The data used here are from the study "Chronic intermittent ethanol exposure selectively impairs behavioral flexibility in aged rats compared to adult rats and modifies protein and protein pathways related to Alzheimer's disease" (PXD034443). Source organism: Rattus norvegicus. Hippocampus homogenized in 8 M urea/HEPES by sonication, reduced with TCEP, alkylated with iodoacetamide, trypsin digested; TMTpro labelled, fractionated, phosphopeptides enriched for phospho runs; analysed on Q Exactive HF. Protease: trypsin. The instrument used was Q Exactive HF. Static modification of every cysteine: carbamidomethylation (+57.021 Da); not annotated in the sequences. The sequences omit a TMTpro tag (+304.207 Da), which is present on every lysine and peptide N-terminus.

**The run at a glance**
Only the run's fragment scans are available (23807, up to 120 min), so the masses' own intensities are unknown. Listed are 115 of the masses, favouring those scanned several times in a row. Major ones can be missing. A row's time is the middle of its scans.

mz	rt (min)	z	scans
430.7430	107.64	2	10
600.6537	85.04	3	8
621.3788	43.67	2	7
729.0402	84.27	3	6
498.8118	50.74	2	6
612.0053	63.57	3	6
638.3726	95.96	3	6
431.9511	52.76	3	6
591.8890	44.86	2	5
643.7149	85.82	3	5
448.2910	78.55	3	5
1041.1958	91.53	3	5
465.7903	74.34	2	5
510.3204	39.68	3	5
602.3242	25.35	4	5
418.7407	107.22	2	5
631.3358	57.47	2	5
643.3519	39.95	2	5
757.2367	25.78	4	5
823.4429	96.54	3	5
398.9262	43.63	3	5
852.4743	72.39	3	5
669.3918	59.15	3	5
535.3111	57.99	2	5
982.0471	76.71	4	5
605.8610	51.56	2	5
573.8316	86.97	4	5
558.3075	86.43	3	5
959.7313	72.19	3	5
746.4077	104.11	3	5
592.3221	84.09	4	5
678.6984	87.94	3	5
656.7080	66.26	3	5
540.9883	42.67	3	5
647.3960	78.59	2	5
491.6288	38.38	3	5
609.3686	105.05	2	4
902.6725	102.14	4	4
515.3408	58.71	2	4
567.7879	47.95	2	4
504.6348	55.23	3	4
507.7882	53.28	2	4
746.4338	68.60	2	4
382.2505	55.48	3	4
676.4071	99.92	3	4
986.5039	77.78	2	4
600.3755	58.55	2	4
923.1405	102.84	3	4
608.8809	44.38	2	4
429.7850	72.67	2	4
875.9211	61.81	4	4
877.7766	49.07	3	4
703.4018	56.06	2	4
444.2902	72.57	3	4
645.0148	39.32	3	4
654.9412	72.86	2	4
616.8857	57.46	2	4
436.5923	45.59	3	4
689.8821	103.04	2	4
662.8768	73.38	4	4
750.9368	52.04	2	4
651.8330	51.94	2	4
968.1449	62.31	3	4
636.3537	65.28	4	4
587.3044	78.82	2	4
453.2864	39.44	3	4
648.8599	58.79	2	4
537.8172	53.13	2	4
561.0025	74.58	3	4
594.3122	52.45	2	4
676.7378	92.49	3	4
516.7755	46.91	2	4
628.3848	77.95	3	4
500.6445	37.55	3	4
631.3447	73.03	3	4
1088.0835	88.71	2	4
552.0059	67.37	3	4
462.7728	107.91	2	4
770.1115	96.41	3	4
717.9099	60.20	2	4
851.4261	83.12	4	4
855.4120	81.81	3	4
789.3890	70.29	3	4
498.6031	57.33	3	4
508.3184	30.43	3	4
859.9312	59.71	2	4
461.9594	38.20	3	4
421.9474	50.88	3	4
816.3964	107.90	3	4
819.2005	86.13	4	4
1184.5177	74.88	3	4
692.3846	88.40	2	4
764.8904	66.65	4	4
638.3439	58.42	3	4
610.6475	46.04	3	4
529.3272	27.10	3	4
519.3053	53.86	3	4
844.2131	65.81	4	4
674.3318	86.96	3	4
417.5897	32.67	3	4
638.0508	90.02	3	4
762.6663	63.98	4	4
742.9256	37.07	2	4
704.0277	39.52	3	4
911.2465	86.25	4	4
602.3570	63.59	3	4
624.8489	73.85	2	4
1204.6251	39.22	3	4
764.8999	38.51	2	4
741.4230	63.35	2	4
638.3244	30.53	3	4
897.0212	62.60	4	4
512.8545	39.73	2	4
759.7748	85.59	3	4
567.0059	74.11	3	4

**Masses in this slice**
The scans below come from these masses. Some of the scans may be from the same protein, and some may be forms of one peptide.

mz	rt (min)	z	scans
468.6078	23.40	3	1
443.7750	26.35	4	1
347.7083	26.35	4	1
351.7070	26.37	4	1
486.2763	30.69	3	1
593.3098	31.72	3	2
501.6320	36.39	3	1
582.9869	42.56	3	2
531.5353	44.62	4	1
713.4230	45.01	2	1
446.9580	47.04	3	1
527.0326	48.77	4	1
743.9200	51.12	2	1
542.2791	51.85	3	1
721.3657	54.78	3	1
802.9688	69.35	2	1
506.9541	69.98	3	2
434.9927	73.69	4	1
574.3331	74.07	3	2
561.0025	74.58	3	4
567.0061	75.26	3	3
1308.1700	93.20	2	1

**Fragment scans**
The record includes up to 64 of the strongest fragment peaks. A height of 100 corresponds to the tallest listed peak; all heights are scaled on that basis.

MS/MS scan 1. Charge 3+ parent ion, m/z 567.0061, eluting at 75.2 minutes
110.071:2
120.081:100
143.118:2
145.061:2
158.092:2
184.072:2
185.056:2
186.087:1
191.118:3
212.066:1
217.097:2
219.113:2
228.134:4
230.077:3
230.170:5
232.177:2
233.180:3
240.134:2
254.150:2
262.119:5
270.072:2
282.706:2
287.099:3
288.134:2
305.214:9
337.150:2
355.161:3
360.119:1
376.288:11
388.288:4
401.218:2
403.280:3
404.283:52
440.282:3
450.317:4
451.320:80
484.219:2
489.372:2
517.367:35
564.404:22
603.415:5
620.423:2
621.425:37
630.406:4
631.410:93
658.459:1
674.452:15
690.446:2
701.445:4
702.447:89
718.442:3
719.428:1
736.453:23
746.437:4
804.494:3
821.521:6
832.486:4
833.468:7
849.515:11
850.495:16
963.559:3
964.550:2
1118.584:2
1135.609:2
Match: VINAFNDGLK (prob. 99%)
Source protein: Hemoglobin subunit beta-1 (Hbb, P02091) (or a close relative)
Matched peaks:
110.071:2 n/a
120.081:100 immonium F
143.118:2 n/a
145.061:2 n/a
158.092:2 int. NA-CO
184.072:2 n/a
185.056:2 n/a
186.087:1 int. NA
191.118:3 int. AF-CO
212.066:1 n/a
217.097:2 n/a
219.113:2 int. AF
228.134:4 int. IN
230.077:3 int. ND
230.170:5 n/a
232.177:2 n/a
233.180:3 n/a
240.134:2 n/a
254.150:2 n/a
262.119:5 int. FN
270.072:2 n/a
282.706:2 y2++
287.099:3 int. NDG
288.134:2 n/a
305.214:9 cleaved tag
337.150:2 n/a
355.161:3 n/a
360.119:1 n/a
376.288:11 a1
388.288:4 n/a
401.218:2 n/a
403.280:3 n/a
404.283:52 b1
440.282:3 n/a
450.317:4 n/a
451.320:80 y1
484.219:2 n/a
489.372:2 a2
517.367:35 b2
564.404:22 y2
603.415:5 a3
620.423:2 n/a
621.425:37 y3
630.406:4 n/a
631.410:93 b3
658.459:1 n/a
674.452:15 a4
690.446:2 n/a
701.445:4 n/a
702.447:89 b4
718.442:3 y4-H2O
719.428:1 y4-NH3
736.453:23 y4
746.437:4 n/a
804.494:3 n/a
821.521:6 a5
832.486:4 b5-NH3
833.468:7 y5-NH3
849.515:11 b5
850.495:16 y5
963.559:3 b6
964.550:2 n/a
1118.584:2 b8-NH3
1135.609:2 b8

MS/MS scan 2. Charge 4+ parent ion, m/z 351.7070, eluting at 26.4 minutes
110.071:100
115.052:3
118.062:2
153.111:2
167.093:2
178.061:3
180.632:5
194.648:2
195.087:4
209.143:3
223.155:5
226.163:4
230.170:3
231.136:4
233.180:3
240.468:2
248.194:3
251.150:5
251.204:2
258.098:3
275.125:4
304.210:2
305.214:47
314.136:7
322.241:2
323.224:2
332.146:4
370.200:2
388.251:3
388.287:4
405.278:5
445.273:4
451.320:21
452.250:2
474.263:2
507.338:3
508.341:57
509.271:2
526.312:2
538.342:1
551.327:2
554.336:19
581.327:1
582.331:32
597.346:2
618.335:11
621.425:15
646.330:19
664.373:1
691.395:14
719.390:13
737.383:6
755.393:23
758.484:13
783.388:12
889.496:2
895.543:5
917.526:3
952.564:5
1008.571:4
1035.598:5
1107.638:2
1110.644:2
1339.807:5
Match: M(+15.99)GHHLGK (prob. 99%)
Source protein: a variant or close relative of Hemoglobin subunit beta-1 (Hbb, P02091)
Matched peaks:
110.071:100 immonium H
115.052:3 n/a
118.062:2 n/a
153.111:2 n/a
167.093:2 int. GH-CO
178.061:3 n/a
180.632:5 n/a
194.648:2 n/a
195.087:4 int. GH
209.143:3 n/a
223.155:5 int. HL-CO
226.163:4 y1++
230.170:3 n/a
231.136:4 n/a
233.180:3 n/a
240.468:2 n/a
248.194:3 n/a
251.150:5 int. HL
251.204:2 n/a
258.098:3 n/a
275.125:4 int. HH
304.210:2 n/a
305.214:47 cleaved tag
314.136:7 n/a
322.241:2 n/a
323.224:2 n/a
332.146:4 int. GHH
370.200:2 n/a
388.251:3 n/a
388.287:4 n/a
405.278:5 n/a
445.273:4 b2-CH4SO
451.320:21 y1
452.250:2 b1
474.263:2 n/a
507.338:3 n/a
508.341:57 y2
509.271:2 b2
526.312:2 n/a
538.342:1 n/a
551.327:2 n/a
554.336:19 n/a
581.327:1 n/a
582.331:32 b3-CH4SO
597.346:2 n/a
618.335:11 a3
621.425:15 y3
646.330:19 b3
664.373:1 n/a
691.395:14 n/a
719.390:13 b4-CH4SO
737.383:6 n/a
755.393:23 a4
758.484:13 y4
783.388:12 b4
889.496:2 b6-CH4SO
895.543:5 y5
917.526:3 n/a
952.564:5 y6
1008.571:4 n/a
1035.598:5 n/a
1107.638:2 n/a
1110.644:2 n/a
1339.807:5 n/a

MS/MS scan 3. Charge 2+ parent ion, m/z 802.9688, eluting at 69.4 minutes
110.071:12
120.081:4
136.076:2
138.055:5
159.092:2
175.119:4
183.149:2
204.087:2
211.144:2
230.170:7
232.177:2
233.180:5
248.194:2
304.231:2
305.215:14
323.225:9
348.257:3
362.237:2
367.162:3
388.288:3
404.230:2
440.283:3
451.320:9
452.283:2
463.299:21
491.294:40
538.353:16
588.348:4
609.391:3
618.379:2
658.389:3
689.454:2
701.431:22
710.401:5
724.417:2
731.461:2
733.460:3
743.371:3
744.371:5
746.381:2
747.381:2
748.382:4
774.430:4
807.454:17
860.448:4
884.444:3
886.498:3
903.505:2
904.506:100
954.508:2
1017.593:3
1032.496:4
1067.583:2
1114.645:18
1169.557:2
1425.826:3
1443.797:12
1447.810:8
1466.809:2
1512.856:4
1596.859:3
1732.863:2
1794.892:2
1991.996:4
Match: WPLPPGDSK (prob. 99%)
Source protein: Receptor-type tyrosine-protein phosphatase N2 (Ptprn2, Q63475)
Matched peaks:
110.071:12 n/a
120.081:4 n/a
136.076:2 n/a
138.055:5 n/a
159.092:2 immonium W
175.119:4 n/a
183.149:2 int. PL-CO
204.087:2 n/a
211.144:2 int. PL
230.170:7 n/a
232.177:2 n/a
233.180:5 n/a
248.194:2 n/a
304.231:2 n/a
305.215:14 cleaved tag
323.225:9 n/a
348.257:3 n/a
362.237:2 n/a
367.162:3 int. PPGD
388.288:3 n/a
404.230:2 y5++
440.283:3 n/a
451.320:9 y1
452.283:2 n/a
463.299:21 a1
491.294:40 b1
538.353:16 y2
588.348:4 b2
609.391:3 n/a
618.379:2 n/a
658.389:3 n/a
689.454:2 n/a
701.431:22 b3
710.401:5 y4
724.417:2 n/a
731.461:2 n/a
733.460:3 n/a
743.371:3 n/a
744.371:5 n/a
746.381:2 n/a
747.381:2 n/a
748.382:4 n/a
774.430:4 n/a
807.454:17 y5
860.448:4 n/a
884.444:3 n/a
886.498:3 y6-H2O
903.505:2 n/a
904.506:100 y6
954.508:2 n/a
1017.593:3 y7
1032.496:4 n/a
1067.583:2 b7
1114.645:18 y8
1169.557:2 n/a
1425.826:3 n/a
1443.797:12 n/a
1447.810:8 n/a
1466.809:2 n/a
1512.856:4 n/a
1596.859:3 n/a
1732.863:2 n/a
1794.892:2 n/a
1991.996:4 n/a

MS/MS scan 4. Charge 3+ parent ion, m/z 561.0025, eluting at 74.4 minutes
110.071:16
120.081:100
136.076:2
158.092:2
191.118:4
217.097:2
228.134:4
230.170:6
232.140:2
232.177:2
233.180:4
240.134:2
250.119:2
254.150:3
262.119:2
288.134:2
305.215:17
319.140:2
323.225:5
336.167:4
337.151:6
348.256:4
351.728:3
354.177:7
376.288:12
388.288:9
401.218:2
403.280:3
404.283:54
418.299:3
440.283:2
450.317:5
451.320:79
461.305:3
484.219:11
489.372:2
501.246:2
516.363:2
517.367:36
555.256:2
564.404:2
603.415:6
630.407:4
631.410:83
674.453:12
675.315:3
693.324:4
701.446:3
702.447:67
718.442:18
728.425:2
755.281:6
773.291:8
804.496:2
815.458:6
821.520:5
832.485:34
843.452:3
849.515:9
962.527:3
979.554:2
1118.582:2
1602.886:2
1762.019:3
Compared with scan 1, the neutral mass is about 18.01 Da lighter. Recurring here: that scan's b1, b2, b3, b4, b5, y1 and y2. Shifted by that mass: scan 1's y4 to 718.44, y5 to 832.49.
Match: VINAFND(-18.01)GLK (prob. 70%)
Source protein: Hemoglobin subunit beta-1 (Hbb, P02091) (or a close relative), if the peptide is right
Matched peaks:
110.071:16 n/a
120.081:100 immonium F
136.076:2 n/a
158.092:2 n/a
191.118:4 n/a
217.097:2 n/a
228.134:4 int. IN
230.170:6 n/a
232.140:2 n/a
232.177:2 n/a
233.180:4 n/a
240.134:2 n/a
250.119:2 n/a
254.150:3 n/a
262.119:2 int. FN
288.134:2 n/a
305.215:17 cleaved tag
319.140:2 n/a
323.225:5 n/a
336.167:4 n/a
337.151:6 n/a
348.256:4 n/a
351.728:3 n/a
354.177:7 n/a
376.288:12 a1
388.288:9 n/a
401.218:2 n/a
403.280:3 n/a
404.283:54 b1
418.299:3 n/a
440.283:2 n/a
450.317:5 n/a
451.320:79 y1
461.305:3 n/a
484.219:11 n/a
489.372:2 a2
501.246:2 n/a
516.363:2 n/a
517.367:36 b2
555.256:2 n/a
564.404:2 y2
603.415:6 a3
630.407:4 n/a
631.410:83 b3
674.453:12 a4
675.315:3 n/a
693.324:4 n/a
701.446:3 n/a
702.447:67 b4
718.442:18 y4
728.425:2 n/a
755.281:6 n/a
773.291:8 n/a
804.496:2 n/a
815.458:6 y5-NH3
821.520:5 a5
832.485:34 y5
843.452:3 n/a
849.515:9 b5
962.527:3 y6-NH3
979.554:2 y6
1118.582:2 n/a
1602.886:2 n/a
1762.019:3 n/a

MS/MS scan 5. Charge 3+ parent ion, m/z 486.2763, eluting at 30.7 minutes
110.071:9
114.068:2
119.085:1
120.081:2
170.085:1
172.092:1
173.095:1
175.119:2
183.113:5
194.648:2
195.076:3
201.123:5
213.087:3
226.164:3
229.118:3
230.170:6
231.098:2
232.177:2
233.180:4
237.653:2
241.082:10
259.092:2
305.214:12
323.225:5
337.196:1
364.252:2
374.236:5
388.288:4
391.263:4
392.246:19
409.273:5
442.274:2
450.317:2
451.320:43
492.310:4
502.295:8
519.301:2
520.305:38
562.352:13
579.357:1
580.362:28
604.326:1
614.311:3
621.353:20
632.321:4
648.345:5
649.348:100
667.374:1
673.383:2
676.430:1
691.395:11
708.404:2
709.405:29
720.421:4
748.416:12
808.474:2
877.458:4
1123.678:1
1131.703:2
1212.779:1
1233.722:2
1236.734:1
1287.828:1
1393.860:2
Match: SQEVEEK (prob. 99%)
Source protein: Kinesin heavy chain isoform 5A (Kif5a, Q6QLM7)
Matched peaks:
110.071:9 n/a
114.068:2 n/a
119.085:1 n/a
120.081:2 n/a
170.085:1 n/a
172.092:1 n/a
173.095:1 n/a
175.119:2 n/a
183.113:5 n/a
194.648:2 n/a
195.076:3 n/a
201.123:5 int. EV-CO
213.087:3 n/a
226.164:3 y1++
229.118:3 int. EV
230.170:6 n/a
231.098:2 int. EE-CO
232.177:2 n/a
233.180:4 n/a
237.653:2 n/a
241.082:10 int. EE-H2O
259.092:2 int. EE
305.214:12 cleaved tag
323.225:5 n/a
337.196:1 n/a
364.252:2 a1
374.236:5 n/a
388.288:4 n/a
391.263:4 n/a
392.246:19 b1
409.273:5 n/a
442.274:2 n/a
450.317:2 n/a
451.320:43 y1
492.310:4 a2
502.295:8 b2-H2O
519.301:2 n/a
520.305:38 b2
562.352:13 y2-H2O
579.357:1 n/a
580.362:28 y2
604.326:1 n/a
614.311:3 n/a
621.353:20 a3
632.321:4 b3-NH3
648.345:5 n/a
649.348:100 b3
667.374:1 n/a
673.383:2 n/a
676.430:1 n/a
691.395:11 y3-H2O
708.404:2 n/a
709.405:29 y3
720.421:4 a4
748.416:12 b4
808.474:2 y4
877.458:4 b5
1123.678:1 n/a
1131.703:2 n/a
1212.779:1 n/a
1233.722:2 n/a
1236.734:1 n/a
1287.828:1 n/a
1393.860:2 n/a

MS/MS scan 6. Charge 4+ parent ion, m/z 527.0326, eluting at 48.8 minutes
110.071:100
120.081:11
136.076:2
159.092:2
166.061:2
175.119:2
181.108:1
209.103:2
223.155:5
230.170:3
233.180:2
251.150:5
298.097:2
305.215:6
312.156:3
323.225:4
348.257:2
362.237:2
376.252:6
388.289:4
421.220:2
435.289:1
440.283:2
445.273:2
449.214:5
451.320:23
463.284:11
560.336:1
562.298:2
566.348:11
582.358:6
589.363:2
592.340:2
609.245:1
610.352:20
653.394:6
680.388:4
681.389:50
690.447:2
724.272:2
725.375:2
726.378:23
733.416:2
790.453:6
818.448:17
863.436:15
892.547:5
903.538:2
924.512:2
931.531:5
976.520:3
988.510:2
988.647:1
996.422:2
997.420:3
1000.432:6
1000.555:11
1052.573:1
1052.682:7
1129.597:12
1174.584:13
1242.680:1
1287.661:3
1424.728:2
Match: GTFAHLS(-18.01)ELHCDK (prob. 65%) / GTFAHLSE(-18.01)LHCDK (prob. 25%)
Source protein: Hemoglobin subunit beta-1 (Hbb, P02091) (or a close relative)
Matched peaks (top candidate):
110.071:100 immonium H
120.081:11 immonium F
136.076:2 n/a
159.092:2 n/a
166.061:2 n/a
175.119:2 n/a
181.108:1 int. AH-CO
209.103:2 int. AH
223.155:5 int. HL-CO
230.170:3 n/a
233.180:2 n/a
251.150:5 int. HL
298.097:2 int. HC
305.215:6 cleaved tag
312.156:3 int. LS(-18.01)E
323.225:4 n/a
348.257:2 n/a
362.237:2 b1
376.252:6 n/a
388.289:4 n/a
421.220:2 n/a
435.289:1 a2
440.283:2 n/a
445.273:2 b2-H2O
449.214:5 int. HLS(-18.01)E
451.320:23 y1
463.284:11 b2
560.336:1 n/a
562.298:2 n/a
566.348:11 y2
582.358:6 a3
589.363:2 n/a
592.340:2 b3-H2O
609.245:1 n/a
610.352:20 b3
653.394:6 a4
680.388:4 n/a
681.389:50 b4
690.447:2 n/a
724.272:2 n/a
725.375:2 n/a
726.378:23 y3
733.416:2 n/a
790.453:6 a5
818.448:17 b5
863.436:15 y4
892.547:5 n/a
903.538:2 a6
924.512:2 n/a
931.531:5 b6
976.520:3 y5
988.510:2 n/a
988.647:1 n/a
996.422:2 n/a
997.420:3 n/a
1000.432:6 n/a
1000.555:11 b7
1052.573:1 n/a
1052.682:7 n/a
1129.597:12 b8
1174.584:13 y7
1242.680:1 b9
1287.661:3 y8
1424.728:2 y9

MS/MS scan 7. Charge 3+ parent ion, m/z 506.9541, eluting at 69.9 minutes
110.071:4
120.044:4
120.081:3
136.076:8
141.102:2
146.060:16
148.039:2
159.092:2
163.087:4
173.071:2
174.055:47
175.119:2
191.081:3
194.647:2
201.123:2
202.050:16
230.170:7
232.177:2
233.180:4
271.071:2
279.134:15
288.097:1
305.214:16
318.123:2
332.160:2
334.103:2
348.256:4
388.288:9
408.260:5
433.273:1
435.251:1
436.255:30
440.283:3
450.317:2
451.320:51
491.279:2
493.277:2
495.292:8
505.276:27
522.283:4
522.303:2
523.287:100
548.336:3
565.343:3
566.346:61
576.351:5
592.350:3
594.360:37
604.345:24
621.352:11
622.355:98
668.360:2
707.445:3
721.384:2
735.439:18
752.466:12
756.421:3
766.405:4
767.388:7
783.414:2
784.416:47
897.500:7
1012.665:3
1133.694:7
Match: no reliable match

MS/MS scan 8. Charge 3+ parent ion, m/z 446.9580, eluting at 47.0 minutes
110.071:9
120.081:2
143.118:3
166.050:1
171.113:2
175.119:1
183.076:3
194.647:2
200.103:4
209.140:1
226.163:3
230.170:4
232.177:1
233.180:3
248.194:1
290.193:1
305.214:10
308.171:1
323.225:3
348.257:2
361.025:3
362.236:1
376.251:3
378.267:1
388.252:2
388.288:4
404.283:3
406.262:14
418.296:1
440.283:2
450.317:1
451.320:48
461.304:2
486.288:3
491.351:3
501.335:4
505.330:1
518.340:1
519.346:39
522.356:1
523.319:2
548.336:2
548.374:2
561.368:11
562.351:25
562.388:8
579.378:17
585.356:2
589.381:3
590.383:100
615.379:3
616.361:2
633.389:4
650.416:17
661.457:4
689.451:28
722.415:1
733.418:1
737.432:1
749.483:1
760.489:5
Match: TLAVAQK (prob. 99%)
Source protein: Cordon-bleu WH2 repeat protein-like 1 (Cobll1, A0ABK0LX00)
Matched peaks:
110.071:9 n/a
120.081:2 n/a
143.118:3 int. AV-CO
166.050:1 n/a
171.113:2 int. AV
175.119:1 n/a
183.076:3 n/a
194.647:2 n/a
200.103:4 int. AQ
209.140:1 n/a
226.163:3 y1++
230.170:4 n/a
232.177:1 n/a
233.180:3 n/a
248.194:1 n/a
290.193:1 y2++
305.214:10 cleaved tag
308.171:1 n/a
323.225:3 n/a
348.257:2 n/a
361.025:3 n/a
362.236:1 n/a
376.251:3 n/a
378.267:1 a1
388.252:2 n/a
388.288:4 n/a
404.283:3 n/a
406.262:14 b1
418.296:1 n/a
440.283:2 n/a
450.317:1 n/a
451.320:48 y1
461.304:2 n/a
486.288:3 n/a
491.351:3 a2
501.335:4 b2-H2O
505.330:1 n/a
518.340:1 n/a
519.346:39 b2
522.356:1 n/a
523.319:2 n/a
548.336:2 n/a
548.374:2 n/a
561.368:11 y2-H2O
562.351:25 y2-NH3
562.388:8 a3
579.378:17 y2
585.356:2 n/a
589.381:3 n/a
590.383:100 b3
615.379:3 n/a
616.361:2 n/a
633.389:4 y3-NH3
650.416:17 y3
661.457:4 a4
689.451:28 b4
722.415:1 n/a
733.418:1 n/a
737.432:1 n/a
749.483:1 y4
760.489:5 b5

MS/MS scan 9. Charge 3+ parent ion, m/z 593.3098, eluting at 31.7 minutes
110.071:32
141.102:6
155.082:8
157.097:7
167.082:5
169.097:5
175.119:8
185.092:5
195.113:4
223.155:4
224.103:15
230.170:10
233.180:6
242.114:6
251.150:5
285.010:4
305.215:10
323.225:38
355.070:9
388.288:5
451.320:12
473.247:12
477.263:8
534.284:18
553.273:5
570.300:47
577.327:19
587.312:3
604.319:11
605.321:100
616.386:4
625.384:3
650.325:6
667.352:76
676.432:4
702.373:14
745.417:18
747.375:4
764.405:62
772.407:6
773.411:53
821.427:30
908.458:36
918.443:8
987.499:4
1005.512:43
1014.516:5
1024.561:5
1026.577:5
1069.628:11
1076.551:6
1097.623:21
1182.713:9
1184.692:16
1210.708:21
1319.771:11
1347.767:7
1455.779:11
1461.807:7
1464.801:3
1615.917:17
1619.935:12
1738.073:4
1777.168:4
Match: GDGAPAPSGPPPPGSGR (prob. 99%)
Source protein: Receptor expression-enhancing protein (Reep1, A0A8I6AG42)
Matched peaks:
110.071:32 n/a
141.102:6 int. AP-CO
155.082:8 int. GP
157.097:7 int. PS-CO
167.082:5 int. PS-H2O
169.097:5 int. AP
175.119:8 y1
185.092:5 int. PS
195.113:4 int. PP
223.155:4 n/a
224.103:15 int. PSG-H2O
230.170:10 n/a
233.180:6 n/a
242.114:6 int. PSG
251.150:5 n/a
285.010:4 n/a
305.215:10 cleaved tag
323.225:38 n/a
355.070:9 n/a
388.288:5 n/a
451.320:12 n/a
473.247:12 y5
477.263:8 b2
534.284:18 b3
553.273:5 y6-NH3
570.300:47 y6
577.327:19 a4
587.312:3 n/a
604.319:11 n/a
605.321:100 b4
616.386:4 n/a
625.384:3 n/a
650.325:6 y7-NH3
667.352:76 y7
676.432:4 n/a
702.373:14 b5
745.417:18 a6
747.375:4 y8-NH3
764.405:62 y8
772.407:6 n/a
773.411:53 b6
821.427:30 y9
908.458:36 y10
918.443:8 n/a
987.499:4 y11-H2O
1005.512:43 y11
1014.516:5 b9
1024.561:5 n/a
1026.577:5 n/a
1069.628:11 n/a
1076.551:6 y12
1097.623:21 n/a
1182.713:9 n/a
1184.692:16 n/a
1210.708:21 n/a
1319.771:11 n/a
1347.767:7 n/a
1455.779:11 n/a
1461.807:7 n/a
1464.801:3 n/a
1615.917:17 n/a
1619.935:12 n/a
1738.073:4 n/a
1777.168:4 n/a

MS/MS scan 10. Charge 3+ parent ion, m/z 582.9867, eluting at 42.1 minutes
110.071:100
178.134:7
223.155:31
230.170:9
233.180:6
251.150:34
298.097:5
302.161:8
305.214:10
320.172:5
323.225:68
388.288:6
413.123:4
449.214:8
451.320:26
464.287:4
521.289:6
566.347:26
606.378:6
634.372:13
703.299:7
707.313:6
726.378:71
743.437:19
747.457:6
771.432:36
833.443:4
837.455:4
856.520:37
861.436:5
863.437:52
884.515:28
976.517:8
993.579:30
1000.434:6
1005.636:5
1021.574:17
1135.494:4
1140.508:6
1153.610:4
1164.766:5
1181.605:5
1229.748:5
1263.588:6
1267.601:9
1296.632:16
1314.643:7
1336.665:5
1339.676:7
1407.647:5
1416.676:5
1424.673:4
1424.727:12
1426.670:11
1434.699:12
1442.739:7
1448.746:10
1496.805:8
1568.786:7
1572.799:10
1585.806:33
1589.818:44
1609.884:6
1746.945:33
Match: HLSELHCDK (prob. 98%)
Source protein: Hemoglobin subunit beta-1 (Hbb, P02091) (or a close relative)
Matched peaks:
110.071:100 immonium H
178.134:7 n/a
223.155:31 n/a
230.170:9 n/a
233.180:6 n/a
251.150:34 n/a
298.097:5 n/a
302.161:8 n/a
305.214:10 cleaved tag
320.172:5 n/a
323.225:68 n/a
388.288:6 n/a
413.123:4 int. HCD
449.214:8 n/a
451.320:26 y1
464.287:4 n/a
521.289:6 n/a
566.347:26 y2
606.378:6 n/a
634.372:13 n/a
703.299:7 n/a
707.313:6 n/a
726.378:71 y3
743.437:19 a4
747.457:6 n/a
771.432:36 b4
833.443:4 n/a
837.455:4 n/a
856.520:37 a5
861.436:5 n/a
863.437:52 y4
884.515:28 b5
976.517:8 y5
993.579:30 a6
1000.434:6 n/a
1005.636:5 n/a
1021.574:17 b6
1135.494:4 n/a
1140.508:6 n/a
1153.610:4 a7
1164.766:5 n/a
1181.605:5 b7
1229.748:5 n/a
1263.588:6 n/a
1267.601:9 n/a
1296.632:16 b8
1314.643:7 n/a
1336.665:5 n/a
1339.676:7 n/a
1407.647:5 n/a
1416.676:5 n/a
1424.673:4 n/a
1424.727:12 n/a
1426.670:11 n/a
1434.699:12 n/a
1442.739:7 n/a
1448.746:10 n/a
1496.805:8 n/a
1568.786:7 n/a
1572.799:10 n/a
1585.806:33 n/a
1589.818:44 n/a
1609.884:6 n/a
1746.945:33 p

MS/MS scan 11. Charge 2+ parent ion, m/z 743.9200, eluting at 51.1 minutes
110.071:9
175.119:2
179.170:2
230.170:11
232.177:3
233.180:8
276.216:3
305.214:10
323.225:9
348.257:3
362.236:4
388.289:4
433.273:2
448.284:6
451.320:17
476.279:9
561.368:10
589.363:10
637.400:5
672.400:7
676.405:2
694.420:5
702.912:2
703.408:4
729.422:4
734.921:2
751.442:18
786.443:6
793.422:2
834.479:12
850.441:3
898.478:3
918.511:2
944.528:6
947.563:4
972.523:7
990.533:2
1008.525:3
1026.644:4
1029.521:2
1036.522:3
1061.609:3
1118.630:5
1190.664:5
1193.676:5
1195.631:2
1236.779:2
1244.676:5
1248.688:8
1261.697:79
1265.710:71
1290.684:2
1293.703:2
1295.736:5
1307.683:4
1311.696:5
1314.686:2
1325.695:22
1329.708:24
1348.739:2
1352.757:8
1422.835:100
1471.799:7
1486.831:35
Match: GNLM(+15.99)GGWK (prob. 99%)
Source protein: Cerebellin-1 (Cbln1, P63182) (or a close relative)
Matched peaks:
110.071:9 n/a
175.119:2 n/a
179.170:2 n/a
230.170:11 n/a
232.177:3 n/a
233.180:8 n/a
276.216:3 n/a
305.214:10 cleaved tag
323.225:9 n/a
348.257:3 n/a
362.236:4 b1
388.289:4 n/a
433.273:2 n/a
448.284:6 a2
451.320:17 y1
476.279:9 b2
561.368:10 a3
589.363:10 b3
637.400:5 y2
672.400:7 b4-CH4SO
676.405:2 n/a
694.420:5 y3
702.912:2 n/a
703.408:4 n/a
729.422:4 b5-CH4SO
734.921:2 p-H2O++
751.442:18 y4
786.443:6 b6-CH4SO
793.422:2 b5
834.479:12 y5-CH4SO
850.441:3 b6
898.478:3 y5
918.511:2 n/a
944.528:6 n/a
947.563:4 y6-CH4SO
972.523:7 b7-CH4SO
990.533:2 n/a
1008.525:3 a7
1026.644:4 n/a
1029.521:2 n/a
1036.522:3 b7
1061.609:3 y7-CH4SO
1118.630:5 n/a
1190.664:5 n/a
1193.676:5 n/a
1195.631:2 n/a
1236.779:2 n/a
1244.676:5 n/a
1248.688:8 n/a
1261.697:79 n/a
1265.710:71 n/a
1290.684:2 n/a
1293.703:2 n/a
1295.736:5 n/a
1307.683:4 n/a
1311.696:5 n/a
1314.686:2 n/a
1325.695:22 n/a
1329.708:24 n/a
1348.739:2 n/a
1352.757:8 n/a
1422.835:100 n/a
1471.799:7 n/a
1486.831:35 p

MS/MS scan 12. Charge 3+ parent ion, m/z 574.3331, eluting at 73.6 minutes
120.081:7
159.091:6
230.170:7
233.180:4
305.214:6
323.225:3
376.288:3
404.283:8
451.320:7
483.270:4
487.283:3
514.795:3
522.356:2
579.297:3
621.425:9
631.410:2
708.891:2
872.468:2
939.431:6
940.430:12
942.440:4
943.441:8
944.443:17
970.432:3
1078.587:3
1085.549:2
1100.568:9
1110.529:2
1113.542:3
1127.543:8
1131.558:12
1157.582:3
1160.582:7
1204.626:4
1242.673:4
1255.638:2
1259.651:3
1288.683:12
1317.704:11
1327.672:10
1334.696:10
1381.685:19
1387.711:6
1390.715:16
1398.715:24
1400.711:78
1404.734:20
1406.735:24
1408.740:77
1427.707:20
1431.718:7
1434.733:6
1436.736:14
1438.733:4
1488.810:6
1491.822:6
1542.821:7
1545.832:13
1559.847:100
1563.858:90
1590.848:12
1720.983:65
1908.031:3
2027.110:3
Match: VINAFNDGLK with a sodium ion in place of a proton (+21.982 Da) (unlocalised) (prob. 40%)
Source protein: Hemoglobin subunit beta-1 (Hbb, P02091) (or a close relative), if the peptide is right
Matched peaks:
120.081:7 immonium F
159.091:6 n/a
230.170:7 n/a
233.180:4 n/a
305.214:6 cleaved tag
323.225:3 n/a
376.288:3 a1
404.283:8 b1
451.320:7 y1
483.270:4 n/a
487.283:3 n/a
514.795:3 n/a
522.356:2 n/a
579.297:3 n/a
621.425:9 y3
631.410:2 b3
708.891:2 n/a
872.468:2 n/a
939.431:6 n/a
940.430:12 n/a
942.440:4 n/a
943.441:8 n/a
944.443:17 n/a
970.432:3 n/a
1078.587:3 n/a
1085.549:2 n/a
1100.568:9 b7
1110.529:2 n/a
1113.542:3 n/a
1127.543:8 n/a
1131.558:12 n/a
1157.582:3 b8
1160.582:7 n/a
1204.626:4 y8
1242.673:4 n/a
1255.638:2 n/a
1259.651:3 n/a
1288.683:12 n/a
1317.704:11 y9
1327.672:10 n/a
1334.696:10 n/a
1381.685:19 n/a
1387.711:6 n/a
1390.715:16 n/a
1398.715:24 n/a
1400.711:78 n/a
1404.734:20 n/a
1406.735:24 n/a
1408.740:77 n/a
1427.707:20 n/a
1431.718:7 n/a
1434.733:6 n/a
1436.736:14 n/a
1438.733:4 n/a
1488.810:6 n/a
1491.822:6 n/a
1542.821:7 n/a
1545.832:13 n/a
1559.847:100 n/a
1563.858:90 n/a
1590.848:12 n/a
1720.983:65 p
1908.031:3 n/a
2027.110:3 n/a

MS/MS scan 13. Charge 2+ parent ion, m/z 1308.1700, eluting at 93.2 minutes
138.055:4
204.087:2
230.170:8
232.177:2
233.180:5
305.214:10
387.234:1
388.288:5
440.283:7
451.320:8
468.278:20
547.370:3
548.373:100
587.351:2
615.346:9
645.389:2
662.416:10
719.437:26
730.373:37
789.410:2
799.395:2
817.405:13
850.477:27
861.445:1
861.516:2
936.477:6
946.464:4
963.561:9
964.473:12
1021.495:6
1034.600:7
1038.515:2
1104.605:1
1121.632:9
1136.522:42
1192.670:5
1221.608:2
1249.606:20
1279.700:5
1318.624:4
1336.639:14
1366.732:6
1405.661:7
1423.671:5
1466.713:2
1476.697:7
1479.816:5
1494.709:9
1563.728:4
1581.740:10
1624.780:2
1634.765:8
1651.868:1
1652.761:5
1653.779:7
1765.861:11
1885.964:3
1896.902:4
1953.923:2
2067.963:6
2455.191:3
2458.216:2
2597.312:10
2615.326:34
Match: YFDSFGDLSSASAIMGNPK (prob. 99%)
Source protein: Hemoglobin subunit beta-1 (Hbb, P02091) (or a close relative)
Matched peaks:
138.055:4 n/a
204.087:2 n/a
230.170:8 n/a
232.177:2 n/a
233.180:5 n/a
305.214:10 cleaved tag
387.234:1 n/a
388.288:5 n/a
440.283:7 a1
451.320:8 y1
468.278:20 b1
547.370:3 n/a
548.373:100 y2
587.351:2 a2
615.346:9 b2
645.389:2 y3-NH3
662.416:10 y3
719.437:26 y4
730.373:37 b3
789.410:2 y13-NH3++
799.395:2 b4-H2O
817.405:13 b4
850.477:27 y5
861.445:1 n/a
861.516:2 n/a
936.477:6 a5
946.464:4 b5-H2O
963.561:9 y6
964.473:12 b5
1021.495:6 b6
1034.600:7 y7
1038.515:2 n/a
1104.605:1 y8-NH3
1121.632:9 y8
1136.522:42 b7
1192.670:5 y9
1221.608:2 a8
1249.606:20 b8
1279.700:5 y10
1318.624:4 b9-H2O
1336.639:14 b9
1366.732:6 y11
1405.661:7 b10-H2O
1423.671:5 b10
1466.713:2 a11
1476.697:7 b11-H2O
1479.816:5 y12
1494.709:9 b11
1563.728:4 b12-H2O
1581.740:10 b12
1624.780:2 n/a
1634.765:8 b13-H2O
1651.868:1 y14
1652.761:5 n/a
1653.779:7 n/a
1765.861:11 b14
1885.964:3 y16
1896.902:4 b15
1953.923:2 b16
2067.963:6 b17
2455.191:3 n/a
2458.216:2 n/a
2597.312:10 n/a
2615.326:34 p

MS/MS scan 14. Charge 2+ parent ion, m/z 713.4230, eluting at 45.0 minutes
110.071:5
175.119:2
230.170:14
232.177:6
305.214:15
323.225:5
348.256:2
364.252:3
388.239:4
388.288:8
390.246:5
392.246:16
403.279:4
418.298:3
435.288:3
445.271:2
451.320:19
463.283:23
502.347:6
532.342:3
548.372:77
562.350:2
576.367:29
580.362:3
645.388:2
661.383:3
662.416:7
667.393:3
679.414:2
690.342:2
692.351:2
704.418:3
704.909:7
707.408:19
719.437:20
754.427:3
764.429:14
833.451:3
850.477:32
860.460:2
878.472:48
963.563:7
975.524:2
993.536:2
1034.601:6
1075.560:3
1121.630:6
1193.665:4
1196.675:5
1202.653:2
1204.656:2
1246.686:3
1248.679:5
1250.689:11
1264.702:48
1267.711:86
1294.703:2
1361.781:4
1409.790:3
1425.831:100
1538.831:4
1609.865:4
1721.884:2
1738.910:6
Against scan 13, this peptide measures about 1189.49 Da lighter. The peaks in common include that scan's y1, y2, y3, y4, y5, y6 and y7. Shifted by that mass: that scan's b12 to 392.25 (b1 here), b14 to 576.37 (b3 here), b15 to 707.41 (b4 here), b16 to 764.43 (b5 here), b17 to 878.47 (b6 here).
Match: SAIMGNPK (prob. 99%)
Source protein: Hemoglobin subunit beta-1 (Hbb, P02091) (or a close relative)
Matched peaks:
110.071:5 n/a
175.119:2 n/a
230.170:14 n/a
232.177:6 n/a
305.214:15 cleaved tag
323.225:5 n/a
348.256:2 n/a
364.252:3 a1
388.239:4 n/a
388.288:8 n/a
390.246:5 n/a
392.246:16 b1
403.279:4 n/a
418.298:3 n/a
435.288:3 a2
445.271:2 b2-H2O
451.320:19 y1
463.283:23 b2
502.347:6 n/a
532.342:3 n/a
548.372:77 y2
562.350:2 n/a
576.367:29 b3
580.362:3 n/a
645.388:2 y3-NH3
661.383:3 n/a
662.416:7 y3
667.393:3 n/a
679.414:2 a4
690.342:2 n/a
692.351:2 n/a
704.418:3 p-H2O++
704.909:7 p-NH3++
707.408:19 b4
719.437:20 y4
754.427:3 n/a
764.429:14 b5
833.451:3 y5-NH3
850.477:32 y5
860.460:2 b6-H2O
878.472:48 b6
963.563:7 y6
975.524:2 b7
993.536:2 n/a
1034.601:6 y7
1075.560:3 n/a
1121.630:6 n/a
1193.665:4 n/a
1196.675:5 n/a
1202.653:2 n/a
1204.656:2 n/a
1246.686:3 n/a
1248.679:5 n/a
1250.689:11 n/a
1264.702:48 n/a
1267.711:86 n/a
1294.703:2 n/a
1361.781:4 n/a
1409.790:3 n/a
1425.831:100 p
1538.831:4 n/a
1609.865:4 n/a
1721.884:2 n/a
1738.910:6 n/a

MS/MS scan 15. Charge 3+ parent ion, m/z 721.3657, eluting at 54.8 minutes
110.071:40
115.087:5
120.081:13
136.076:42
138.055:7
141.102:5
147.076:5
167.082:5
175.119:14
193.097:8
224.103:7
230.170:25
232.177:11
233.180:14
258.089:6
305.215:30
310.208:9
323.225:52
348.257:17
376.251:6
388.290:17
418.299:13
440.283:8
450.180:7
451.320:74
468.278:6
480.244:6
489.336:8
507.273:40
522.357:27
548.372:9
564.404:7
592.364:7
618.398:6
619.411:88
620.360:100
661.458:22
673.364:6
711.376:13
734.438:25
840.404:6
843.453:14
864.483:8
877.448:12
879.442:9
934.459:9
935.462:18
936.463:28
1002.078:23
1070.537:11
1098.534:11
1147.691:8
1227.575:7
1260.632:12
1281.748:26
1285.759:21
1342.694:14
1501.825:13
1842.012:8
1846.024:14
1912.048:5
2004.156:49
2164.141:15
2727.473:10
Match: SDLPCGYEAEDPAK as its M+2 isotope (prob. 99%)
Source protein: Kinesin heavy chain isoform 5A (Kif5a, Q6QLM7)
Matched peaks:
110.071:40 n/a
115.087:5 n/a
120.081:13 n/a
136.076:42 immonium Y
138.055:7 n/a
141.102:5 n/a
147.076:5 n/a
167.082:5 n/a
175.119:14 n/a
193.097:8 n/a
224.103:7 n/a
230.170:25 n/a
232.177:11 n/a
233.180:14 n/a
258.089:6 n/a
305.215:30 cleaved tag
310.208:9 y3++
323.225:52 n/a
348.257:17 n/a
376.251:6 n/a
388.290:17 n/a
418.299:13 n/a
440.283:8 n/a
450.180:7 n/a
451.320:74 y1
468.278:6 n/a
480.244:6 n/a
489.336:8 n/a
507.273:40 b2
522.357:27 y2
548.372:9 n/a
564.404:7 n/a
592.364:7 a3
618.398:6 n/a
619.411:88 y3
620.360:100 b3
661.458:22 n/a
673.364:6 n/a
711.376:13 n/a
734.438:25 y4
840.404:6 n/a
843.453:14 n/a
864.483:8 n/a
877.448:12 b5
879.442:9 n/a
934.459:9 b6
935.462:18 b6 M+1
936.463:28 b6 M+2
1002.078:23 n/a
1070.537:11 n/a
1098.534:11 n/a
1147.691:8 n/a
1227.575:7 n/a
1260.632:12 n/a
1281.748:26 n/a
1285.759:21 n/a
1342.694:14 n/a
1501.825:13 n/a
1842.012:8 n/a
1846.024:14 n/a
1912.048:5 n/a
2004.156:49 n/a
2164.141:15 n/a
2727.473:10 n/a

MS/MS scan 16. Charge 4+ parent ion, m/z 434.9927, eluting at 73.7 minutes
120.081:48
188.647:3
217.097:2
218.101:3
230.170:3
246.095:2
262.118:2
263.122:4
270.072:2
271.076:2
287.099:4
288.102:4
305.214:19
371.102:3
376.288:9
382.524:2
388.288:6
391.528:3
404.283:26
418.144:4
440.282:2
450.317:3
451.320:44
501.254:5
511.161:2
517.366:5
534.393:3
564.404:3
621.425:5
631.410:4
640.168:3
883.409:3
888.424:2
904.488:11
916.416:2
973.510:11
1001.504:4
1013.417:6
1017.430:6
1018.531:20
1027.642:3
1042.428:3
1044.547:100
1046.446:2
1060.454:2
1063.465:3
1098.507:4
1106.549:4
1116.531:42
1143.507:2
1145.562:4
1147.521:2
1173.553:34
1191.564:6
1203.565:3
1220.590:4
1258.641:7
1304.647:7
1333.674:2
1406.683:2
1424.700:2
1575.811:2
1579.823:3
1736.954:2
Relative to scan 1, this peptide measures about 37.95 Da heavier. The peaks in common include scan 1's b1, b2, b3, y1, y2 and y3. Shifted by that mass: scan 1's b8 to 1173.55.
Match: VINAFNDGLK, carrying a calcium ion in place of two protons (+37.947 Da) at an undetermined site (prob. 90%)
Source protein: Hemoglobin subunit beta-1 (Hbb, P02091) (or a close relative)
Matched peaks:
120.081:48 immonium F
188.647:3 n/a
217.097:2 n/a
218.101:3 n/a
230.170:3 n/a
246.095:2 n/a
262.118:2 int. FN
263.122:4 n/a
270.072:2 n/a
271.076:2 n/a
287.099:4 n/a
288.102:4 n/a
305.214:19 cleaved tag
371.102:3 n/a
376.288:9 a1
382.524:2 n/a
388.288:6 n/a
391.528:3 n/a
404.283:26 b1
418.144:4 n/a
440.282:2 n/a
450.317:3 n/a
451.320:44 y1
501.254:5 n/a
511.161:2 n/a
517.366:5 b2
534.393:3 n/a
564.404:3 y2
621.425:5 y3
631.410:4 b3
640.168:3 n/a
883.409:3 n/a
888.424:2 n/a
904.488:11 n/a
916.416:2 n/a
973.510:11 n/a
1001.504:4 n/a
1013.417:6 n/a
1017.430:6 n/a
1018.531:20 n/a
1027.642:3 n/a
1042.428:3 n/a
1044.547:100 n/a
1046.446:2 n/a
1060.454:2 n/a
1063.465:3 n/a
1098.507:4 n/a
1106.549:4 y7
1116.531:42 b7
1143.507:2 n/a
1145.562:4 a8
1147.521:2 n/a
1173.553:34 b8
1191.564:6 n/a
1203.565:3 y8-NH3
1220.590:4 y8
1258.641:7 n/a
1304.647:7 n/a
1333.674:2 y9
1406.683:2 n/a
1424.700:2 n/a
1575.811:2 n/a
1579.823:3 n/a
1736.954:2 p

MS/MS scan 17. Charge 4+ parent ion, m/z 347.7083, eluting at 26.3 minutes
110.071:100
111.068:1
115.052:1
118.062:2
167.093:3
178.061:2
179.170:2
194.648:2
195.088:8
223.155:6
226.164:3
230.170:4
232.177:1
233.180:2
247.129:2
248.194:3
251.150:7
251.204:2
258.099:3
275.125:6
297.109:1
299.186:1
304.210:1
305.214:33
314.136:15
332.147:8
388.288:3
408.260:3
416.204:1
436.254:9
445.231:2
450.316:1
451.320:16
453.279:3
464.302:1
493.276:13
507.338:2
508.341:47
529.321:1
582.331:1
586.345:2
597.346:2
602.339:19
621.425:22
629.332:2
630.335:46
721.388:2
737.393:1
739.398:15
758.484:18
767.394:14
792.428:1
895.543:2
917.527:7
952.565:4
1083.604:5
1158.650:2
Against scan 2, this peptide measures about 15.99 Da lighter. The peaks in common include that scan's y1, y1++, y2, y3, y4, y5 and y6. Shifted by that mass: that scan's b1 to 436.25, b2 to 493.28, b3 to 630.34, b4 to 767.39.
Match: MGHHLGK (prob. 99%)
Source protein: a variant or close relative of Hemoglobin subunit beta-1 (Hbb, P02091)
Matched peaks:
110.071:100 immonium H
111.068:1 n/a
115.052:1 n/a
118.062:2 n/a
167.093:3 int. GH-CO
178.061:2 n/a
179.170:2 n/a
194.648:2 n/a
195.088:8 int. GH
223.155:6 int. HL-CO
226.164:3 y1++
230.170:4 n/a
232.177:1 n/a
233.180:2 n/a
247.129:2 int. HH-CO
248.194:3 n/a
251.150:7 int. HL
251.204:2 n/a
258.099:3 n/a
275.125:6 int. HH
297.109:1 n/a
299.186:1 y5+++
304.210:1 n/a
305.214:33 cleaved tag
314.136:15 n/a
332.147:8 int. GHH
388.288:3 n/a
408.260:3 a1
416.204:1 n/a
436.254:9 b1
445.231:2 int. GHHL
450.316:1 n/a
451.320:16 y1
453.279:3 n/a
464.302:1 n/a
493.276:13 b2
507.338:2 n/a
508.341:47 y2
529.321:1 n/a
582.331:1 n/a
586.345:2 n/a
597.346:2 n/a
602.339:19 a3
621.425:22 y3
629.332:2 n/a
630.335:46 b3
721.388:2 n/a
737.393:1 n/a
739.398:15 a4
758.484:18 y4
767.394:14 b4
792.428:1 n/a
895.543:2 y5
917.527:7 n/a
952.565:4 y6
1083.604:5 n/a
1158.650:2 n/a

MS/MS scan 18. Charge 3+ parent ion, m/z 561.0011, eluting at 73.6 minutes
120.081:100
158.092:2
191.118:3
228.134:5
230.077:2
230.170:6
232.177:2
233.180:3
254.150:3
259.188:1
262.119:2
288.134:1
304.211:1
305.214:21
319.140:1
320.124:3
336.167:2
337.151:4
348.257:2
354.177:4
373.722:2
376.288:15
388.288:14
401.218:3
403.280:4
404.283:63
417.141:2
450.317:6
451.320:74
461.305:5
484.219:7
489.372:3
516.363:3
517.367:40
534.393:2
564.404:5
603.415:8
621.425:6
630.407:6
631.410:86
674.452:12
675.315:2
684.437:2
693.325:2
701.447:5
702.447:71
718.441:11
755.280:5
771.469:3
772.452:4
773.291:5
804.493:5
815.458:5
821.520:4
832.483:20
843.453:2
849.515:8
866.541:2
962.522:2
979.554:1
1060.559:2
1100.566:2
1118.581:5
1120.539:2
Compared with scan 1, this peptide measures about 18.02 Da lighter. The peaks in common include scan 1's b1, b2, b3, b4, b5, y1, y2 and y3. Moved by the same mass: that scan's y4 to 718.44, y5 to 832.48.
Match: VINAFND(-18.01)GLK (prob. 90%)
Source protein: Hemoglobin subunit beta-1 (Hbb, P02091) (or a close relative)
Matched peaks:
120.081:100 immonium F
158.092:2 n/a
191.118:3 n/a
228.134:5 int. IN
230.077:2 n/a
230.170:6 n/a
232.177:2 n/a
233.180:3 n/a
254.150:3 n/a
259.188:1 n/a
262.119:2 int. FN
288.134:1 n/a
304.211:1 n/a
305.214:21 cleaved tag
319.140:1 n/a
320.124:3 n/a
336.167:2 n/a
337.151:4 n/a
348.257:2 n/a
354.177:4 n/a
373.722:2 n/a
376.288:15 a1
388.288:14 n/a
401.218:3 n/a
403.280:4 n/a
404.283:63 b1
417.141:2 n/a
450.317:6 n/a
451.320:74 y1
461.305:5 n/a
484.219:7 n/a
489.372:3 a2
516.363:3 n/a
517.367:40 b2
534.393:2 n/a
564.404:5 y2
603.415:8 a3
621.425:6 y3
630.407:6 n/a
631.410:86 b3
674.452:12 a4
675.315:2 n/a
684.437:2 b4-H2O
693.325:2 n/a
701.447:5 n/a
702.447:71 b4
718.441:11 y4
755.280:5 n/a
771.469:3 n/a
772.452:4 n/a
773.291:5 n/a
804.493:5 n/a
815.458:5 y5-NH3
821.520:4 a5
832.483:20 y5
843.453:2 n/a
849.515:8 b5
866.541:2 n/a
962.522:2 y6-NH3
979.554:1 y6
1060.559:2 n/a
1100.566:2 b8-NH3
1118.581:5 n/a
1120.539:2 n/a

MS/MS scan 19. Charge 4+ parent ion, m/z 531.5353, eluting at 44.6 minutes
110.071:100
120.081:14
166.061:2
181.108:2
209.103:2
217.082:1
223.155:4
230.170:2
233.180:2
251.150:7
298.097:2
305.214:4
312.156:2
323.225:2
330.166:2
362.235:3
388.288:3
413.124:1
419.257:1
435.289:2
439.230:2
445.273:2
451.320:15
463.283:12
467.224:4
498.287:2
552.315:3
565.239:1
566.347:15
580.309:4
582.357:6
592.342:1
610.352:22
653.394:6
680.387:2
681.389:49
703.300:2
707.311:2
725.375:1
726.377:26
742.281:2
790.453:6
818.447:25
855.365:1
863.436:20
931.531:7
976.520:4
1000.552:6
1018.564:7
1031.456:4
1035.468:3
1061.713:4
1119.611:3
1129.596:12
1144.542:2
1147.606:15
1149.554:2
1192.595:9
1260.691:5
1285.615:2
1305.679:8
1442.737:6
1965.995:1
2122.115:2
Relative to scan 10, this peptide measures about 376.17 Da heavier. The peaks in common include that scan's y1, y2, y3, y4 and y5. Moved by the same mass: that scan's b4 to 1147.61 (b8 here), b5 to 1260.69 (b9 here).
Match: GTFAHLSELHCDK (prob. 99%)
Source protein: Hemoglobin subunit beta-1 (Hbb, P02091) (or a close relative)
Matched peaks:
110.071:100 immonium H
120.081:14 immonium F
166.061:2 n/a
181.108:2 int. AH-CO
209.103:2 int. AH
217.082:1 int. SE
223.155:4 int. HL-CO
230.170:2 n/a
233.180:2 n/a
251.150:7 int. HL
298.097:2 int. HC
305.214:4 cleaved tag
312.156:2 int. LSE-H2O
323.225:2 n/a
330.166:2 int. LSE
362.235:3 b1
388.288:3 n/a
413.124:1 int. HCD
419.257:1 n/a
435.289:2 a2
439.230:2 n/a
445.273:2 b2-H2O
451.320:15 y1
463.283:12 b2
467.224:4 int. HLSE
498.287:2 n/a
552.315:3 n/a
565.239:1 n/a
566.347:15 y2
580.309:4 n/a
582.357:6 a3
592.342:1 b3-H2O
610.352:22 b3
653.394:6 a4
680.387:2 n/a
681.389:49 b4
703.300:2 n/a
707.311:2 n/a
725.375:1 n/a
726.377:26 y3
742.281:2 n/a
790.453:6 a5
818.447:25 b5
855.365:1 n/a
863.436:20 y4
931.531:7 b6
976.520:4 y5
1000.552:6 b7-H2O
1018.564:7 b7
1031.456:4 n/a
1035.468:3 n/a
1061.713:4 n/a
1119.611:3 a8
1129.596:12 b8-H2O
1144.542:2 n/a
1147.606:15 b8
1149.554:2 n/a
1192.595:9 y7
1260.691:5 b9
1285.615:2 n/a
1305.679:8 y8
1442.737:6 y9
1965.995:1 n/a
2122.115:2 n/a

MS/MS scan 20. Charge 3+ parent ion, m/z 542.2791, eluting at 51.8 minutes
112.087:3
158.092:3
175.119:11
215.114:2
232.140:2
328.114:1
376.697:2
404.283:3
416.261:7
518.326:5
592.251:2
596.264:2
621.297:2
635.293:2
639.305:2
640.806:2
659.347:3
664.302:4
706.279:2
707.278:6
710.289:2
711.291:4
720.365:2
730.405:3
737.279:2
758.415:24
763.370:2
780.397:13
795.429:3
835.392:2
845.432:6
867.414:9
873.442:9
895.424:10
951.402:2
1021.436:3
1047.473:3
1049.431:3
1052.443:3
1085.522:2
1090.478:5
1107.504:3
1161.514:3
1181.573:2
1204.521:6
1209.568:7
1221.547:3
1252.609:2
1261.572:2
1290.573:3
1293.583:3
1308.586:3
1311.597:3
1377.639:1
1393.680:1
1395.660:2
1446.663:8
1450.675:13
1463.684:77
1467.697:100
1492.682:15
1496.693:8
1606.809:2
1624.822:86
Match: VNPDDVGGEALGR with a sodium ion in place of a proton (+21.982 Da) (unlocalised) (prob. 90%)
Source protein: Hemoglobin subunit beta-1 (Hbb, P02091) (or a close relative)
Matched peaks:
112.087:3 immonium R-NH3
158.092:3 y1-NH3
175.119:11 y1
215.114:2 y2-NH3
232.140:2 y2
328.114:1 n/a
376.697:2 n/a
404.283:3 b1
416.261:7 y4
518.326:5 b2
592.251:2 n/a
596.264:2 n/a
621.297:2 n/a
635.293:2 n/a
639.305:2 n/a
640.806:2 n/a
659.347:3 y7
664.302:4 n/a
706.279:2 n/a
707.278:6 n/a
710.289:2 n/a
711.291:4 n/a
720.365:2 n/a
730.405:3 b4
737.279:2 n/a
758.415:24 y8
763.370:2 n/a
780.397:13 n/a
795.429:3 n/a
835.392:2 n/a
845.432:6 n/a
867.414:9 b5
873.442:9 n/a
895.424:10 y9
951.402:2 n/a
1021.436:3 n/a
1047.473:3 n/a
1049.431:3 n/a
1052.443:3 n/a
1085.522:2 n/a
1090.478:5 y11-NH3
1107.504:3 y11
1161.514:3 n/a
1181.573:2 a9
1204.521:6 y12-NH3
1209.568:7 b9
1221.547:3 y12
1252.609:2 n/a
1261.572:2 n/a
1290.573:3 n/a
1293.583:3 n/a
1308.586:3 n/a
1311.597:3 n/a
1377.639:1 n/a
1393.680:1 b11
1395.660:2 n/a
1446.663:8 n/a
1450.675:13 n/a
1463.684:77 n/a
1467.697:100 n/a
1492.682:15 n/a
1496.693:8 n/a
1606.809:2 n/a
1624.822:86 p

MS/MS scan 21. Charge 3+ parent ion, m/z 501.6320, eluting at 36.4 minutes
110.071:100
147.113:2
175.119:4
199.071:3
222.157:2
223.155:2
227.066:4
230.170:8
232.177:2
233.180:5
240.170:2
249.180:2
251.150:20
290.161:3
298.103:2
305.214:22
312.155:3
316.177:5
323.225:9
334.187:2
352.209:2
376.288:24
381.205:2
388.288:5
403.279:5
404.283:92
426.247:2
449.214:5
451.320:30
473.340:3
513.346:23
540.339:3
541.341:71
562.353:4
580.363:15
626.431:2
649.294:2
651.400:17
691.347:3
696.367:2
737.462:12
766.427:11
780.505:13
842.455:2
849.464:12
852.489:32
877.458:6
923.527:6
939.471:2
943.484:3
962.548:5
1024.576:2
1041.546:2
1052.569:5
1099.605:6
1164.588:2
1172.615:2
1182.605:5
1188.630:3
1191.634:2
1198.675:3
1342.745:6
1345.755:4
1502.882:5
Match: VHLT(-18.01)DAEK (prob. 90%)
Source protein: Hemoglobin subunit beta-1 (Hbb, P02091) (or a close relative)
Matched peaks:
110.071:100 immonium H
147.113:2 n/a
175.119:4 n/a
199.071:3 int. T(-18.01)D
222.157:2 n/a
223.155:2 int. HL-CO
227.066:4 n/a
230.170:8 n/a
232.177:2 n/a
233.180:5 n/a
240.170:2 n/a
249.180:2 n/a
251.150:20 int. HL
290.161:3 n/a
298.103:2 n/a
305.214:22 cleaved tag
312.155:3 int. LT(-18.01)D
316.177:5 int. HLT(-18.01)-H2O
323.225:9 n/a
334.187:2 int. HLT(-18.01)
352.209:2 n/a
376.288:24 a1
381.205:2 n/a
388.288:5 n/a
403.279:5 n/a
404.283:92 b1
426.247:2 n/a
449.214:5 int. HLT(-18.01)D
451.320:30 y1
473.340:3 n/a
513.346:23 a2
540.339:3 n/a
541.341:71 b2
562.353:4 y2-H2O
580.363:15 y2
626.431:2 a3
649.294:2 n/a
651.400:17 y3
691.347:3 n/a
696.367:2 n/a
737.462:12 b4
766.427:11 y4
780.505:13 n/a
842.455:2 n/a
849.464:12 y5
852.489:32 b5
877.458:6 n/a
923.527:6 b6
939.471:2 n/a
943.484:3 n/a
962.548:5 y6
1024.576:2 a7
1041.546:2 n/a
1052.569:5 b7
1099.605:6 y7
1164.588:2 n/a
1172.615:2 n/a
1182.605:5 n/a
1188.630:3 n/a
1191.634:2 n/a
1198.675:3 n/a
1342.745:6 n/a
1345.755:4 n/a
1502.882:5 p

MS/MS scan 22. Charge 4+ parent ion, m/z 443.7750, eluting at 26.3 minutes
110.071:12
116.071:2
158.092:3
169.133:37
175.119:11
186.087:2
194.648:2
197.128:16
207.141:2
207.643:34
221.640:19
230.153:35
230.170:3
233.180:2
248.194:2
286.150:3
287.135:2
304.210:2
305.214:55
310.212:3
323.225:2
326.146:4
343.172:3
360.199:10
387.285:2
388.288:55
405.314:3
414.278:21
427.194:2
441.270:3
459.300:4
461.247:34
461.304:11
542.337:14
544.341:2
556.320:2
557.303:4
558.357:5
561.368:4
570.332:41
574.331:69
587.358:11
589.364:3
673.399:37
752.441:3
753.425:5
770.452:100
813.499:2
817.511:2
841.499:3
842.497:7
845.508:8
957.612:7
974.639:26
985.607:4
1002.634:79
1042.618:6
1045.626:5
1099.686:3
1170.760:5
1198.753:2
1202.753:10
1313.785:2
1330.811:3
Match: HQKPVLTGQR (prob. 99%)
Source protein: eIF5-mimic protein 1 (Bzw2, Q9WTT7)
Matched peaks:
110.071:12 immonium H
116.071:2 n/a
158.092:3 y1-NH3
169.133:37 int. PV-CO
175.119:11 y1
186.087:2 int. GQ
194.648:2 n/a
197.128:16 int. PV
207.141:2 n/a
207.643:34 n/a
221.640:19 b1++
230.153:35 n/a
230.170:3 n/a
233.180:2 n/a
248.194:2 n/a
286.150:3 y2-NH3
287.135:2 int. TGQ
304.210:2 n/a
305.214:55 cleaved tag
310.212:3 int. PVL
323.225:2 n/a
326.146:4 n/a
343.172:3 y3-NH3
360.199:10 y3
387.285:2 n/a
388.288:55 n/a
405.314:3 n/a
414.278:21 a1
427.194:2 n/a
441.270:3 n/a
459.300:4 n/a
461.247:34 y4
461.304:11 n/a
542.337:14 a2
544.341:2 n/a
556.320:2 y5-H2O
557.303:4 y5-NH3
558.357:5 n/a
561.368:4 int. QK
570.332:41 b2
574.331:69 y5
587.358:11 n/a
589.364:3 n/a
673.399:37 y6
752.441:3 y7-H2O
753.425:5 y7-NH3
770.452:100 y7
813.499:2 n/a
817.511:2 n/a
841.499:3 n/a
842.497:7 n/a
845.508:8 n/a
957.612:7 n/a
974.639:26 a3
985.607:4 b3-NH3
1002.634:79 b3
1042.618:6 n/a
1045.626:5 n/a
1099.686:3 b4
1170.760:5 a5
1198.753:2 b5
1202.753:10 y8
1313.785:2 y9-NH3
1330.811:3 y9

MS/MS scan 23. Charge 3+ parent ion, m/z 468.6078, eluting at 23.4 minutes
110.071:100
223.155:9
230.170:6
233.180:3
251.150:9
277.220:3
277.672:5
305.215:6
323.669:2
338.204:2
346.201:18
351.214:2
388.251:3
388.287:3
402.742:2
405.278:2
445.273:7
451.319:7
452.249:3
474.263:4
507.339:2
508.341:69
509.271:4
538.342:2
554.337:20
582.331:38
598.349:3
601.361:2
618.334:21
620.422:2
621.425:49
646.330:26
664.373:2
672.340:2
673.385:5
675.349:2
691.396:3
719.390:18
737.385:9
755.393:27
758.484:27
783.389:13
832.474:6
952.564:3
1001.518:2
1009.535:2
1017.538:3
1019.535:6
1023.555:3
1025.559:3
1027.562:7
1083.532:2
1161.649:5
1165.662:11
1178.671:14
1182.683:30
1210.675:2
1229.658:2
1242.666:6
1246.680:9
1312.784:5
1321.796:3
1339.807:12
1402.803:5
The same neutral mass as scan 2, at another charge, but 3 min earlier. Shared peaks include scan 2's b2, b3, b4, y1, y2, y3, y4 and y6.
Match: M(+15.99)GHHLGK (prob. 99%)
Source protein: a variant or close relative of Hemoglobin subunit beta-1 (Hbb, P02091)
Matched peaks:
110.071:100 immonium H
223.155:9 int. HL-CO
230.170:6 n/a
233.180:3 n/a
251.150:9 int. HL
277.220:3 n/a
277.672:5 n/a
305.215:6 cleaved tag
323.669:2 b3++
338.204:2 n/a
346.201:18 n/a
351.214:2 n/a
388.251:3 n/a
388.287:3 n/a
402.742:2 n/a
405.278:2 n/a
445.273:7 b2-CH4SO
451.319:7 y1
452.249:3 b1
474.263:4 n/a
507.339:2 n/a
508.341:69 y2
509.271:4 b2
538.342:2 n/a
554.337:20 n/a
582.331:38 b3-CH4SO
598.349:3 n/a
601.361:2 n/a
618.334:21 a3
620.422:2 n/a
621.425:49 y3
646.330:26 b3
664.373:2 n/a
672.340:2 n/a
673.385:5 n/a
675.349:2 n/a
691.396:3 n/a
719.390:18 b4-CH4SO
737.385:9 n/a
755.393:27 a4
758.484:27 y4
783.389:13 b4
832.474:6 b5-CH4SO
952.564:3 y6
1001.518:2 n/a
1009.535:2 n/a
1017.538:3 n/a
1019.535:6 n/a
1023.555:3 n/a
1025.559:3 n/a
1027.562:7 n/a
1083.532:2 n/a
1161.649:5 n/a
1165.662:11 n/a
1178.671:14 n/a
1182.683:30 n/a
1210.675:2 n/a
1229.658:2 n/a
1242.666:6 n/a
1246.680:9 n/a
1312.784:5 n/a
1321.796:3 n/a
1339.807:12 n/a
1402.803:5 n/a

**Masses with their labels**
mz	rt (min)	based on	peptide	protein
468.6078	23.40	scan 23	M(+15.99)GHHLGK	a variant or close relative of Hbb
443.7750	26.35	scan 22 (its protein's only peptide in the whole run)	HQKPVLTGQR	Bzw2 (rests on one peptide)
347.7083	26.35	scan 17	MGHHLGK	a variant or close relative of Hbb
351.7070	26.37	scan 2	M(+15.99)GHHLGK	a variant or close relative of Hbb
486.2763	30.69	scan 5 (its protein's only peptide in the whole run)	SQEVEEK	Kif5a (rests on one peptide)
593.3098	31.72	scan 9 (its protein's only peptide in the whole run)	GDGAPAPSGPPPPGSGR	Reep1 (rests on one peptide)
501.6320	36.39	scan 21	VHLT(-18.01)DAEK	Hbb (or a close relative)
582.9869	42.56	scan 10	HLSELHCDK	Hbb (or a close relative)
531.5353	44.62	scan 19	GTFAHLSELHCDK	Hbb (or a close relative)
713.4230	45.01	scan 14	SAIMGNPK	Hbb (or a close relative)
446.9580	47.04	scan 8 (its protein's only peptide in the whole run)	TLAVAQK	Cobll1 (rests on one peptide)
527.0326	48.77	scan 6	GTFAHLS(-18.01)ELHCDK (site uncertain)	Hbb (or a close relative)
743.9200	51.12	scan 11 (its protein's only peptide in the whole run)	GNLM(+15.99)GGWK	Cbln1 (or a close relative) (rests on one peptide)
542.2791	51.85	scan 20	VNPDDVGGEALGR with a sodium ion in place of a proton (+21.982 Da); the site is not settled	Hbb (or a close relative)
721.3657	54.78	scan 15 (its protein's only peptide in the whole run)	SDLPCGYEAEDPAK as its M+2 isotope	Kif5a (rests on one peptide)
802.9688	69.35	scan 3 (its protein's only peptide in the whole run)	WPLPPGDSK	Ptprn2 (rests on one peptide)
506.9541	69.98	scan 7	unlabelled	-
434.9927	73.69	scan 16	VINAFNDGLK with a calcium ion in place of two protons (+37.947 Da) (unlocalised)	Hbb (or a close relative)
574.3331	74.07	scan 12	VINAFNDGLK with a sodium ion in place of a proton (+21.982 Da) (unlocalised) (only a guess)	Hbb (or a close relative), if the peptide is right
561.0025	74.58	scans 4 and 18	VINAFND(-18.01)GLK	Hbb (or a close relative)
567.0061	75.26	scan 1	VINAFNDGLK	Hbb (or a close relative)
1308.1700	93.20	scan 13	YFDSFGDLSSASAIMGNPK	Hbb (or a close relative)

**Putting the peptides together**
- Scans 1, 2, 6, 10, 13, 14, 16, 17, 18, 19, 20, 21 and 23: 8 peptides of Hemoglobin subunit beta-1 (Hbb, P02091) or of its close relatives. Scans 4 and 12 may belong here too.
- Scans 5 and 15: 2 peptides of Kinesin heavy chain isoform 5A (Kif5a, Q6QLM7). These scans cover residues 502-508 and 1003-1016 of its 1027 residues.